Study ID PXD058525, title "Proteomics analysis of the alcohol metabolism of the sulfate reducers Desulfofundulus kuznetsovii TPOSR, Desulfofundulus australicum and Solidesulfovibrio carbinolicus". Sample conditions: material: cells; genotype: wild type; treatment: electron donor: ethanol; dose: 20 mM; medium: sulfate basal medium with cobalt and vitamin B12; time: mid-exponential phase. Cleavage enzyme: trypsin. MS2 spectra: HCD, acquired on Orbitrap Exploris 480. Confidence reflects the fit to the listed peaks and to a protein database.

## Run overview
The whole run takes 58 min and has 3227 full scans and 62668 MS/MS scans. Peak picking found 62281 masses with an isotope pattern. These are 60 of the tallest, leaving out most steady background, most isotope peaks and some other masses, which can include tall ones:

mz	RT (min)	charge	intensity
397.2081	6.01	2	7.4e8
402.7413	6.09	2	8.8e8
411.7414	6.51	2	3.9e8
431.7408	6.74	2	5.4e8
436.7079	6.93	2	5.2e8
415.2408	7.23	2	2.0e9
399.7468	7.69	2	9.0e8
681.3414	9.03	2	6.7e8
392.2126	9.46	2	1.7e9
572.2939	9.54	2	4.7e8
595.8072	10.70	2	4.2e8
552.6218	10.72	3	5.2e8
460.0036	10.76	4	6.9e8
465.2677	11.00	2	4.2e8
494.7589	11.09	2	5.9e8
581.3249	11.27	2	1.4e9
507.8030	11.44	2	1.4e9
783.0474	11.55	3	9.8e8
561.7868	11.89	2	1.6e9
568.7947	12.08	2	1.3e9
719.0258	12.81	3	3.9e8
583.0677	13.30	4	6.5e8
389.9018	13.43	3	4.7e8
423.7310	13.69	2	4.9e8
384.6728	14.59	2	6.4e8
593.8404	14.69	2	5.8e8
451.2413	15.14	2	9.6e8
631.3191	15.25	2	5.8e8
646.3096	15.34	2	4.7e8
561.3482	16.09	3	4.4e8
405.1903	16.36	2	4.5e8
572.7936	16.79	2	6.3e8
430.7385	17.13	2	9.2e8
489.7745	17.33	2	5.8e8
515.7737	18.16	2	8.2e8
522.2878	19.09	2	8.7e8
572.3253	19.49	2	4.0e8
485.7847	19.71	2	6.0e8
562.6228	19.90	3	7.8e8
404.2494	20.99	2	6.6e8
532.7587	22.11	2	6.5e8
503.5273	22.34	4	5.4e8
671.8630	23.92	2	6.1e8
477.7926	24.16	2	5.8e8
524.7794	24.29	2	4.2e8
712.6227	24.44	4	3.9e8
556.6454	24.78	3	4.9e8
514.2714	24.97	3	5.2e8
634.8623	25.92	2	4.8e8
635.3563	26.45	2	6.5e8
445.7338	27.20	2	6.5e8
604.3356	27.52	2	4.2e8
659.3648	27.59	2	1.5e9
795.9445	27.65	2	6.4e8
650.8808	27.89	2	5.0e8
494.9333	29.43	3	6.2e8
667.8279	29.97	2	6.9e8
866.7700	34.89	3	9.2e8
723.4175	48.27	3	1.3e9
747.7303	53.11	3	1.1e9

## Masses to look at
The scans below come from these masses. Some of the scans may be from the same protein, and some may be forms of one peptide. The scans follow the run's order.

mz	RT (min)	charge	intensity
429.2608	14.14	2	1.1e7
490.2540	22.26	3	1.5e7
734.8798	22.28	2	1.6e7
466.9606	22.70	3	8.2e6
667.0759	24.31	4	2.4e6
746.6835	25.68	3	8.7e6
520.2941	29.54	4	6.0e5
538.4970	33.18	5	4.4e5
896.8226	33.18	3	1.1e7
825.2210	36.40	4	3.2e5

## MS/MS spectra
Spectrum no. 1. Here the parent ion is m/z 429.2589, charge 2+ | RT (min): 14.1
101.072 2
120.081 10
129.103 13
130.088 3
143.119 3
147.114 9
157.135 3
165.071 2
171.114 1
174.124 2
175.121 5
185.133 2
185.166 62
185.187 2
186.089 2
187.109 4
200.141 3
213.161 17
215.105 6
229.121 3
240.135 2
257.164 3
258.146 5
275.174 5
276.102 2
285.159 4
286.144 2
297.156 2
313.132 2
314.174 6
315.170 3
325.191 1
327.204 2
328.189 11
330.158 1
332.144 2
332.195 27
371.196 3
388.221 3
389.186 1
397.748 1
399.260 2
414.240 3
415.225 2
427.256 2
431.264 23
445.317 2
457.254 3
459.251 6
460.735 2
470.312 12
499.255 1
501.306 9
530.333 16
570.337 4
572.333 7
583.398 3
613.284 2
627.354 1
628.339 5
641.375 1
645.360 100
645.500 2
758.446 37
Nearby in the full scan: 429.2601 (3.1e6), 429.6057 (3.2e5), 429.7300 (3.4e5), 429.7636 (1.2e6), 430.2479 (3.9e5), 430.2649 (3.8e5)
Interpreted peaks: 147.114 y1 +K; 275.174 y2 +Q; 332.195 y3 +G; 431.264 y4 +V; 530.333 y5 +V; 645.360 y6 +D; 758.446 y7 +L; 213.161 b2 +VL; 328.189 b3 +D; 427.256 b4 +V; 129.103 y1-H2O; 130.088 y1-NH3; 257.164 y2-H2O; 258.146 y2-NH3; 315.170 y3-NH3; 414.240 y4-NH3; 627.354 y6-H2O; 628.339 y6-NH3; 185.166 a2; 399.260 a4; 186.089 internal GQ; 187.109 internal DV-CO; 215.105 internal DV; 229.121 internal LD; 285.159 internal VGQ; 314.174 internal DVV; 371.196 internal DVVG; 101.072 imm. Q
Best match: VLDVVGQK
Confidence: very high, 99%

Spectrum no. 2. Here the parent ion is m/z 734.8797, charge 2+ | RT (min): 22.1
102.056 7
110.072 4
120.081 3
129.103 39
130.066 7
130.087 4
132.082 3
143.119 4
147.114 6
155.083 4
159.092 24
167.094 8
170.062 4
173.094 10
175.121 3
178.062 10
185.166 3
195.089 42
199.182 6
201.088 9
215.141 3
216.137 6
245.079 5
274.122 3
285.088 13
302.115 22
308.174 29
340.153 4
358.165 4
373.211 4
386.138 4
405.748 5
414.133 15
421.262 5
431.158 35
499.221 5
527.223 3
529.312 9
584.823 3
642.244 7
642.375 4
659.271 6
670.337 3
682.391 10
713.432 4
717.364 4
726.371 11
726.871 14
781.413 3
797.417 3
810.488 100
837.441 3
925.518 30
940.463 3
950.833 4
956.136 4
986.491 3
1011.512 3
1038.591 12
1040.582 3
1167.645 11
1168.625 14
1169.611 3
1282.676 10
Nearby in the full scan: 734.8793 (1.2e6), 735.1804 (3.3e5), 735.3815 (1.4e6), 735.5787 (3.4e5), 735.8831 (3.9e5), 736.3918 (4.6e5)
Interpreted peaks: 147.114 y1 +K; 373.211 y3 +PE; 529.312 y4 +R; 713.432 y6 +AI; 810.488 y7 +P; 405.748 y7++; 925.518 y8 +D; 1038.591 y9 +I; 1167.645 y10 +E; 1282.676 y11 +D; 302.115 b2 +WD; 431.158 b3 +E; 659.271 b5 +ID; 129.103 y1-H2O; 130.087 y1-NH3; 274.122 a2; 726.371 precursor-NH3++; 245.079 internal DE; 340.153 internal DEI-H2O; 358.165 internal DEI; 102.056 imm. E; 159.092 imm. W; 726.871 precursor-NH3++ isotope
Best match: WDEIDPAIRPEK
Confidence: very high, 99%

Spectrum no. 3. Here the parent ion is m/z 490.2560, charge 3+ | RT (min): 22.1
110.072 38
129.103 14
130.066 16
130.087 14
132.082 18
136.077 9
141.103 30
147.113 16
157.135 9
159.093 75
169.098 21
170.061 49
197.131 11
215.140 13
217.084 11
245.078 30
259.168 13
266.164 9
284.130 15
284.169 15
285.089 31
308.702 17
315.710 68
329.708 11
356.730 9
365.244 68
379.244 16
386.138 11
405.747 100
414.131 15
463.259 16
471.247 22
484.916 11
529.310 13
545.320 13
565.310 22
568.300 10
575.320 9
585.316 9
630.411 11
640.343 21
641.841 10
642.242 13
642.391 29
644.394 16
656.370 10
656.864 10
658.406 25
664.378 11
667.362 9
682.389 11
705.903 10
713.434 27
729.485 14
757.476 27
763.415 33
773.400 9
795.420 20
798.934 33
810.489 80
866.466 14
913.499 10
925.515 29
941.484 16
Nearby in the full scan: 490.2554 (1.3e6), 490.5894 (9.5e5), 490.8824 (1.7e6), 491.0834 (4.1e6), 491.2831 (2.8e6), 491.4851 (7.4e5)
The same neutral mass as scan 2, in a different charge state and at about the same time. Shared peaks include scan 2's y1, y4, y6, y7, y7++ and y8.
Interpreted peaks: 147.113 y1 +K; 529.310 y4 +RPE; 642.391 y5 +I; 713.434 y6 +A; 810.489 y7 +P; 405.747 y7++; 925.515 y8 +D; 463.259 y8++; 641.841 y11++ +DEI; 129.103 y1-H2O; 130.087 y1-NH3; 130.066 y2-NH3++; 575.320 y10-H2O++; 664.378 internal PAIRPE; 159.093 imm. W
Best match: WDEIDPAIRPEK
Confidence: very high, 99%
Likely co-fragmented peptide: RKPYLVPADVYRPAAIDQLHK/5 at m/z 490.88, with 545.320 b4; 640.343 y5; 658.406 b5; 757.476 b6

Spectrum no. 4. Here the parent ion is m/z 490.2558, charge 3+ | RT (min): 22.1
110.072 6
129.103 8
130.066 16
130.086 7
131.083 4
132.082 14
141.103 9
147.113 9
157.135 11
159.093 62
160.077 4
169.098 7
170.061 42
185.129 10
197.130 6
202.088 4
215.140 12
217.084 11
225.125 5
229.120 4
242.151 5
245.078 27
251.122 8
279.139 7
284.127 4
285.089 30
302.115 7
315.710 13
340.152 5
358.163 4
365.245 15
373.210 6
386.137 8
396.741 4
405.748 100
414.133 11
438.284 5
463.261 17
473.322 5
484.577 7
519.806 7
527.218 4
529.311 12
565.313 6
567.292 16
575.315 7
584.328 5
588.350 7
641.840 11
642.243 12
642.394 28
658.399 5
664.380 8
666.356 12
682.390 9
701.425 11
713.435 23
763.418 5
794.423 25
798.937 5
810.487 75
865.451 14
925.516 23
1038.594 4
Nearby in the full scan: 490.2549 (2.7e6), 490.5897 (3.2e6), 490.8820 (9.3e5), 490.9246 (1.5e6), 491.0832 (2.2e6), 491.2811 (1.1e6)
The same precursor as scan 3 and at about the same time. Recurring here: that scan's y4, y5, y6, y7, y7++, y8, y8++ and y11++.
Interpreted peaks: 147.113 y1 +K; 373.210 y3 +PE; 529.311 y4 +R; 642.394 y5 +I; 713.435 y6 +A; 810.487 y7 +P; 405.748 y7++; 925.516 y8 +D; 463.261 y8++; 1038.594 y9 +I; 519.806 y9++; 584.328 y10++ +E; 641.840 y11++ +D; 302.115 b2 +WD; 129.103 y1-H2O; 130.086 y1-NH3; 396.741 y7-H2O++; 575.315 y10-H2O++; 484.577 precursor-NH3+++; 141.103 internal PA-CO; 169.098 internal PA; 217.084 internal DE-CO; 229.120 internal ID; 245.078 internal DE; 284.127 internal DPA; 340.152 internal DEI-H2O; 358.163 internal DEI; 438.284 internal PAIR; 664.380 internal PAIRPE; 159.093 imm. W
Best match: WDEIDPAIRPEK
Confidence: very high, 99%
Likely co-fragmented peptide: IAGAVGFSTR/2 at m/z 489.77, with 185.129 b2; 242.151 b3; 567.292 y5; 666.356 y6; 794.423 y8

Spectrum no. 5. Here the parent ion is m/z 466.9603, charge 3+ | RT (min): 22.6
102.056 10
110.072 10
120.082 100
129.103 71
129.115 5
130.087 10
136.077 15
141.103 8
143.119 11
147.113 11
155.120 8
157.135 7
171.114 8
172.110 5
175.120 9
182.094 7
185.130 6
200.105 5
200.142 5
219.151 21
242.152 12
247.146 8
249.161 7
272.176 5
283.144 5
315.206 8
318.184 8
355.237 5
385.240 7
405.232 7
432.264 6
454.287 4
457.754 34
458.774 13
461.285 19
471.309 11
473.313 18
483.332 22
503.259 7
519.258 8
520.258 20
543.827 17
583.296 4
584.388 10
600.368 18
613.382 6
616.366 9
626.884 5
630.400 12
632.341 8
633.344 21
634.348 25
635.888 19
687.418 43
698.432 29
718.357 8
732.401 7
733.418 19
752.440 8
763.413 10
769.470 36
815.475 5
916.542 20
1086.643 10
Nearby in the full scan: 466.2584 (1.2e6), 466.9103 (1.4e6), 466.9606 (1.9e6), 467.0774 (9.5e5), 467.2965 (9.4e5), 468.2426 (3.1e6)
Interpreted peaks: 147.113 y1 +K; 315.206 y3 +PA; 471.309 y4 +R; 584.388 y5 +L; 698.432 y6 +N; 769.470 y7 +A; 385.240 y7++; 916.542 y8 +F; 458.774 y8++; 1086.643 y10 +GL; 543.827 y10++; 600.368 y11++ +L; 635.888 y12++ +A; 200.142 b2 +KA; 483.332 b5 +LGL; 630.400 b6 +F; 815.475 b8 +AN; 626.884 b12++; 129.103 y1-H2O; 130.087 y1-NH3; 752.440 y7-NH3; 613.382 b6-NH3; 461.285 precursor-NH3+++; 143.119 internal LG-CO; 157.135 internal AL-CO; 171.114 internal LG; 185.130 internal AL; 242.152 internal ALG; 318.184 internal GLF; 355.237 internal ALGL; 120.082 imm. F; 129.115 imm. R
Best match: KALGLFANLRPAK
Confidence: very high, 99%

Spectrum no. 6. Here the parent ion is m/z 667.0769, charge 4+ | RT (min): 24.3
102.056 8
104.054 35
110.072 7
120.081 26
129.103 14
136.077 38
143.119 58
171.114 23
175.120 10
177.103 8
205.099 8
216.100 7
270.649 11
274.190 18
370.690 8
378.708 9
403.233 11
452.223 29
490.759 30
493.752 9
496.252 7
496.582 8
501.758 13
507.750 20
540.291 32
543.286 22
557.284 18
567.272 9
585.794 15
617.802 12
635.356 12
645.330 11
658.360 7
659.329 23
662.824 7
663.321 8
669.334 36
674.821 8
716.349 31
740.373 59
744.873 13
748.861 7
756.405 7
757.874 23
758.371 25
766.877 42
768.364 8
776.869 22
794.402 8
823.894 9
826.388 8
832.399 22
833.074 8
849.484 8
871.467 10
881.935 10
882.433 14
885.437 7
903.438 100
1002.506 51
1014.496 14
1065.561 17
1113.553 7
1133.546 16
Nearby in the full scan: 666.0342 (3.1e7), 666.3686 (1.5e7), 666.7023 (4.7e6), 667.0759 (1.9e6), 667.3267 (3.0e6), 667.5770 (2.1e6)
Interpreted peaks: 175.120 y1 +R; 274.190 y2 +V; 403.233 y3 +E; 540.291 y4 +H; 270.649 y4++; 669.334 y5 +E; 740.373 y6 +A; 370.690 y6++; 903.438 y7 +Y; 452.223 y7++; 1002.506 y8 +V; 501.758 y8++; 1133.546 y9 +M; 567.272 y9++; 617.802 y10++ +T; 674.821 y11++ +N; 776.869 y13++ +GF; 171.114 b2 +GI; 756.405 b7; 378.708 b7++; 1014.496 b9 +EE; 507.750 b9++; 1113.553 b10 +V; 557.284 b10++; 585.794 b11++ +G; 659.329 b12++ +F; 716.349 b13++ +N; 766.877 b14++ +T; 832.399 b15++ +M; 881.935 b16++ +V; 768.364 y13-NH3++; 757.874 b14-H2O++; 758.371 b14-NH3++; 143.119 a2; 662.824 precursor-NH3++++; 177.103 internal GF-CO; 205.099 internal GF; 216.100 internal NT; 102.056 imm. E; 104.054 imm. M; 110.072 imm. H; 120.081 imm. F; 136.077 imm. Y; 882.433 b16++ isotope
Best match: GIEKRGDEEVGFNTMVYAEHEVR
Confidence: very high, 99%

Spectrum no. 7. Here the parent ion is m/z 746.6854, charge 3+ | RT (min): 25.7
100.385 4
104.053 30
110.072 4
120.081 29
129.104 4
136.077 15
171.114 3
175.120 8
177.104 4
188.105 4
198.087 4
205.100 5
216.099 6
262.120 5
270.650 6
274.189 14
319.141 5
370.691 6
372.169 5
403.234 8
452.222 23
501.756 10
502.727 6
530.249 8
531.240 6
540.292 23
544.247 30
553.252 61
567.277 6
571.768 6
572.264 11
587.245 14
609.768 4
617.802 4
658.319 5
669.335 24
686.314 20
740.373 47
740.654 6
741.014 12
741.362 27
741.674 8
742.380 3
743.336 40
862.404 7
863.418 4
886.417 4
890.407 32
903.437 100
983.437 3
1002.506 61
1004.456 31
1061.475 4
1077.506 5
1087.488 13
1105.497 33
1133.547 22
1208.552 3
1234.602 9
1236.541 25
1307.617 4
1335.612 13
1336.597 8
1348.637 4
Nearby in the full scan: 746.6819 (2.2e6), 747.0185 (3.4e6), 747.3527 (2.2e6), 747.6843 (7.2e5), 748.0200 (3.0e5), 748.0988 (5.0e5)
Compared with scan 6, the neutral mass is about 427.24 Da lighter. The peaks in common include scan 6's y6++, y7, y7++, y8, y8++, y9, y9++ and y10++. Moved by the same mass, divided by the ion's charge: that scan's b9 to 587.245 (b5 here), b10 to 686.314 (b6 here), b11++ to 372.169 (b7++ here), b13++ to 502.727 (b9++ here), b14++ to 553.252 (b10++ here).
Interpreted peaks: 175.120 y1 +R; 274.189 y2 +V; 403.234 y3 +E; 540.292 y4 +H; 270.650 y4++; 669.335 y5 +E; 740.373 y6 +A; 370.691 y6++; 903.437 y7 +Y; 452.222 y7++; 1002.506 y8 +V; 501.756 y8++; 1133.547 y9 +M; 567.277 y9++; 1234.602 y10 +T; 617.802 y10++; 1348.637 y11 +N; 587.245 b5; 686.314 b6 +V; 743.336 b7 +G; 372.169 b7++; 890.407 b8 +F; 1004.456 b9 +N; 502.727 b9++; 1105.497 b10 +T; 553.252 b10++; 1236.541 b11 +M; 1335.612 b12 +V; 886.417 y7-NH3; 1087.488 b10-H2O; 544.247 b10-H2O++; 609.768 b11-H2O++; 658.319 a6; 862.404 a8; 1077.506 a10; 1307.617 a12; 741.014 precursor-NH3+++; 177.104 internal GF-CO; 188.105 internal NT-CO; 198.087 internal NT-H2O; 205.100 internal GF; 216.099 internal NT; 262.120 internal FN; 319.141 internal GFN; 104.053 imm. M; 110.072 imm. H; 120.081 imm. F; 136.077 imm. Y
Best match: RGDEEVGFNTMVYAEHEVR
Confidence: very high, 99%

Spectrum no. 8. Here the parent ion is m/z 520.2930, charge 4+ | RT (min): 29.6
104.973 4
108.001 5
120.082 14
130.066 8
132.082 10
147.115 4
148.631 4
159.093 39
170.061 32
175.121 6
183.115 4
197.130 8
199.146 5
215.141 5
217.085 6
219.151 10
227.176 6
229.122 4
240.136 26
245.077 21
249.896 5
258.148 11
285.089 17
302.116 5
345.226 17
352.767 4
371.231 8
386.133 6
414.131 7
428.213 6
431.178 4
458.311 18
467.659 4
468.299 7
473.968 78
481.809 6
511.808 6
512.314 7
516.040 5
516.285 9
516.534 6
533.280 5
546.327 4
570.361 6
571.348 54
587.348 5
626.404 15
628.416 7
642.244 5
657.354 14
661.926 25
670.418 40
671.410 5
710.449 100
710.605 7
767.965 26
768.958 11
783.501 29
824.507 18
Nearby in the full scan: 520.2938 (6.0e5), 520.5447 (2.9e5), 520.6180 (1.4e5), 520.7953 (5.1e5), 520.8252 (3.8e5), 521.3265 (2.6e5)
Relative to scan 4, this peptide measures about 609.40 Da heavier. The peaks in common include scan 4's b2. Moved by the same mass, divided by the ion's charge: scan 4's y7++ to 710.449 (y13++ here), y8++ to 767.965 (y14++ here), y9++ to 824.507 (y15++ here).
Interpreted peaks: 175.121 y1 +R; 345.226 y3 +GI; 458.311 y4 +L; 628.416 y6 +GL; 626.404 y11++; 661.926 y12++ +A; 710.449 y13++ +P; 473.968 y13+++; 767.965 y14++ +D; 512.314 y14+++; 824.507 y15++ +I; 302.116 b2 +WD; 516.040 precursor-NH3++++; 217.085 internal DE-CO; 227.176 internal LL; 229.122 internal ID; 240.136 internal EK-H2O; 245.077 internal DE; 258.148 internal EK; 159.093 imm. W
Best match: WDEIDPAIRPEKGLLGIR
Confidence: very high, 99%

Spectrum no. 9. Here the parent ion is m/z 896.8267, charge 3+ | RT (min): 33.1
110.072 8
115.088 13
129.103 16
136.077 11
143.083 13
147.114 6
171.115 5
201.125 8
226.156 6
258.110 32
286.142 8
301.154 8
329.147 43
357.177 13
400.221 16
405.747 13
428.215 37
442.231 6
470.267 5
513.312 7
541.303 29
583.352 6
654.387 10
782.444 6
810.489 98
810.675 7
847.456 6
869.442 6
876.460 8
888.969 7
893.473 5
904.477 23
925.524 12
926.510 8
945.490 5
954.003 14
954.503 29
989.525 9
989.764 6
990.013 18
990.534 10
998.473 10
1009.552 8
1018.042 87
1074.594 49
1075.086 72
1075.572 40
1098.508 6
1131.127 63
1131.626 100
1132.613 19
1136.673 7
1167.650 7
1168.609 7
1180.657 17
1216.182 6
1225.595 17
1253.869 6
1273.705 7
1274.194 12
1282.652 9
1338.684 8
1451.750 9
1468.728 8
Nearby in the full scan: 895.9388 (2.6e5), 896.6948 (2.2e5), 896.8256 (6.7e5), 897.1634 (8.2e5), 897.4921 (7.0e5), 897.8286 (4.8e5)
Relative to scan 3, the neutral mass is about 1219.71 Da heavier. The peaks in common include that scan's y1, y7, y7++ and y8.
Interpreted peaks: 147.114 y1 +K; 810.489 y7; 405.747 y7++; 925.524 y8 +D; 1167.650 y10 +EI; 1282.652 y11 +D; 847.456 y14++ +PKW; 904.477 y16++ +GG; 954.003 y17++ +V; 989.525 y18++ +A; 1018.042 y19++ +G; 1074.594 y20++ +L; 1131.127 y21++ +L; 1180.657 y22++ +V; 1216.182 y23++ +A; 1273.705 y24++ +D; 143.083 b2 +AA; 258.110 b3 +D; 329.147 b4 +A; 428.215 b5 +V; 541.303 b6 +L; 654.387 b7 +L; 782.444 b9 +GA; 129.103 y1-H2O; 1451.750 y12-NH3; 945.490 y17-NH3++; 115.088 a2; 301.154 a4; 400.221 a5; 171.115 internal AV; 226.156 internal PK; 286.142 internal DAV; 357.177 internal ADAV; 954.503 y17++ isotope; 1131.626 y21++ isotope
Best match: AADAVLLGAVGGPKWDEIDPAIRPEK
Confidence: very high, 99%

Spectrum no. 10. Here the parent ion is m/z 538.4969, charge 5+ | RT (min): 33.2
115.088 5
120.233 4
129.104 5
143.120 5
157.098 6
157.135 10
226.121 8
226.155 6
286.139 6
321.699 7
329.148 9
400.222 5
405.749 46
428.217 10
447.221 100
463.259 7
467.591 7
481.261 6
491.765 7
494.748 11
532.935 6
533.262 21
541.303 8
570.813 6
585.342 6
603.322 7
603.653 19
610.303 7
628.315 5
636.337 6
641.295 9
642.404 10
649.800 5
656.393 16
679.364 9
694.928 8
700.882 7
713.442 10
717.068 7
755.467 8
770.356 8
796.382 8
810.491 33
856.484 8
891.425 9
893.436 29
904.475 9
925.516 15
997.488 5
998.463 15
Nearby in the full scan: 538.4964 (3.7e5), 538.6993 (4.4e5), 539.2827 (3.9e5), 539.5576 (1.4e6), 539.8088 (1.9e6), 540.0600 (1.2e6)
The same neutral mass as scan 9, at another charge and at about the same time. Recurring here: that scan's b4, b5, b6, y7, y7++, y8 and y16++.
Interpreted peaks: 642.404 y5; 321.699 y5++; 713.442 y6 +A; 810.491 y7 +P; 405.749 y7++; 925.516 y8 +D; 463.259 y8++; 904.475 y16++; 603.322 y16+++; 636.337 y17+++ +V; 329.148 b4; 428.217 b5 +V; 541.303 b6 +L; 129.104 y1-H2O; 115.088 a2; 400.222 a5; 286.139 internal DAV
Best match: AADAVLLGAVGGPKWDEIDPAIRPEK
Confidence: high, 90%

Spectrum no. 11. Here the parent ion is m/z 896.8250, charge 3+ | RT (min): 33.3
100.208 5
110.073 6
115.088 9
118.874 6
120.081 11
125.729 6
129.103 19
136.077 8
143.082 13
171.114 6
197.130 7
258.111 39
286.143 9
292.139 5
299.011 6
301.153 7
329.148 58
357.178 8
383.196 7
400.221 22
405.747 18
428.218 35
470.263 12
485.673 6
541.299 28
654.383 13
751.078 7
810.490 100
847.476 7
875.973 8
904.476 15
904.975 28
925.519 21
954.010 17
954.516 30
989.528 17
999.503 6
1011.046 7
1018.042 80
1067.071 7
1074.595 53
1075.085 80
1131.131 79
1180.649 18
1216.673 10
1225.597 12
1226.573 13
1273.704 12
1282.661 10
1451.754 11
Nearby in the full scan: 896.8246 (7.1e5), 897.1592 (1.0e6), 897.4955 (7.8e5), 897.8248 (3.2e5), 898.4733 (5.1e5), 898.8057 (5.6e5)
Same neutral mass as scan 10, in a different charge state and at about the same time. The peaks in common include that scan's b4, b5, b6, y7, y7++, y8 and y16++.
Interpreted peaks: 810.490 y7; 405.747 y7++; 925.519 y8 +D; 1282.661 y11 +DEI; 875.973 y15++; 904.476 y16++ +G; 954.010 y17++ +V; 989.528 y18++ +A; 1018.042 y19++ +G; 1074.595 y20++ +L; 1131.131 y21++ +L; 1180.649 y22++ +V; 1273.704 y24++ +DA; 143.082 b2 +AA; 258.111 b3 +D; 329.148 b4 +A; 428.218 b5 +V; 541.299 b6 +L; 654.383 b7 +L; 129.103 y1-H2O; 1451.754 y12-NH3; 115.088 a2; 301.153 a4; 400.221 a5; 171.114 internal AV; 286.143 internal DAV; 357.178 internal ADAV; 904.975 y16++ isotope; 954.516 y17++ isotope
Best match: AADAVLLGAVGGPKWDEIDPAIRPEK
Confidence: very high, 99%

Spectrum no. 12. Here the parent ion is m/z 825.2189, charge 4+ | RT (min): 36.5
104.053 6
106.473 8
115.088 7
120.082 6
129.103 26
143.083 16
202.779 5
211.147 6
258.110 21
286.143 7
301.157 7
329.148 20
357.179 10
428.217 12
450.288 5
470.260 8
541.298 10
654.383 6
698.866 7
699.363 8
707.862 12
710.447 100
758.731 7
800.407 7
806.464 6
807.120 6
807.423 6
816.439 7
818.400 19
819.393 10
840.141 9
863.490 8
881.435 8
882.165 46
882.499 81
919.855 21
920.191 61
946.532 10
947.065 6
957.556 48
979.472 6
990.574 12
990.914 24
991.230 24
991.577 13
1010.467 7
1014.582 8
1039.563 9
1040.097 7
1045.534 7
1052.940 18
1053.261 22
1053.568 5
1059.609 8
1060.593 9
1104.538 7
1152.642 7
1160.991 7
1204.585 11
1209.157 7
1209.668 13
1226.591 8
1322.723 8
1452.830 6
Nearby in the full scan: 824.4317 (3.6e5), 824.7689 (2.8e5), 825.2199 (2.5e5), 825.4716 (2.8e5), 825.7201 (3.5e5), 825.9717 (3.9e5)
Compared with scan 9, this peptide measures about 609.39 Da heavier. The peaks in common include scan 9's b2, b3, b4, b5, b6 and b7. Moved by the same mass, divided by the ion's charge: that scan's y7++ to 710.447 (y13++ here), y16++ to 1209.157 (y22++ here), y19++ to 1322.723 (y25++ here).
Interpreted peaks: 710.447 y13++; 946.532 y17++; 1039.563 y18++ +W; 1209.157 y22++; 806.464 y22+++; 1322.723 y25++ +GAV; 882.165 y25+++; 919.855 y26+++ +L; 957.556 y27+++ +L; 990.574 y28+++ +V; 143.083 b2 +AA; 258.110 b3 +D; 329.148 b4 +A; 428.217 b5 +V; 541.298 b6 +L; 654.383 b7 +L; 863.490 b10-H2O; 115.088 a2; 286.143 internal DAV; 357.179 internal ADAV; 882.499 y25+++ isotope; 920.191 y26+++ isotope; 990.914 y28+++ isotope; 1209.668 y22++ isotope
Best match: AADAVLLGAVGGPKWDEIDPAIRPEKGLLGIR
Confidence: high, 90%

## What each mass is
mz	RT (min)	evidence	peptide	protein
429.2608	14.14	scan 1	VLDVVGQK	leuB
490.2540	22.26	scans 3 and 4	WDEIDPAIRPEK	leuB
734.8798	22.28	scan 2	WDEIDPAIRPEK	leuB
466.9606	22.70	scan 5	KALGLFANLRPAK	leuB
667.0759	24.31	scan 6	GIEKRGDEEVGFNTMVYAEHEVR	leuB
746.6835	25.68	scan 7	RGDEEVGFNTMVYAEHEVR	leuB
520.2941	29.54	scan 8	WDEIDPAIRPEKGLLGIR	leuB
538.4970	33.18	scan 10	AADAVLLGAVGGPKWDEIDPAIRPEK	leuB
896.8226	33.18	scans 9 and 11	AADAVLLGAVGGPKWDEIDPAIRPEK	leuB
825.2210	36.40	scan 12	AADAVLLGAVGGPKWDEIDPAIRPEKGLLGIR	leuB

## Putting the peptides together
- Scans 1, 2, 3, 4, 5, 6, 7, 8, 9, 10, 11 and 12: 8 peptides of 3-isopropylmalate dehydrogenase (leuB, A0A4P6HS71, Solidesulfovibrio carbinolicus). These scans cover residues 24-31, 65-109 and 148-170 of its 358 residues.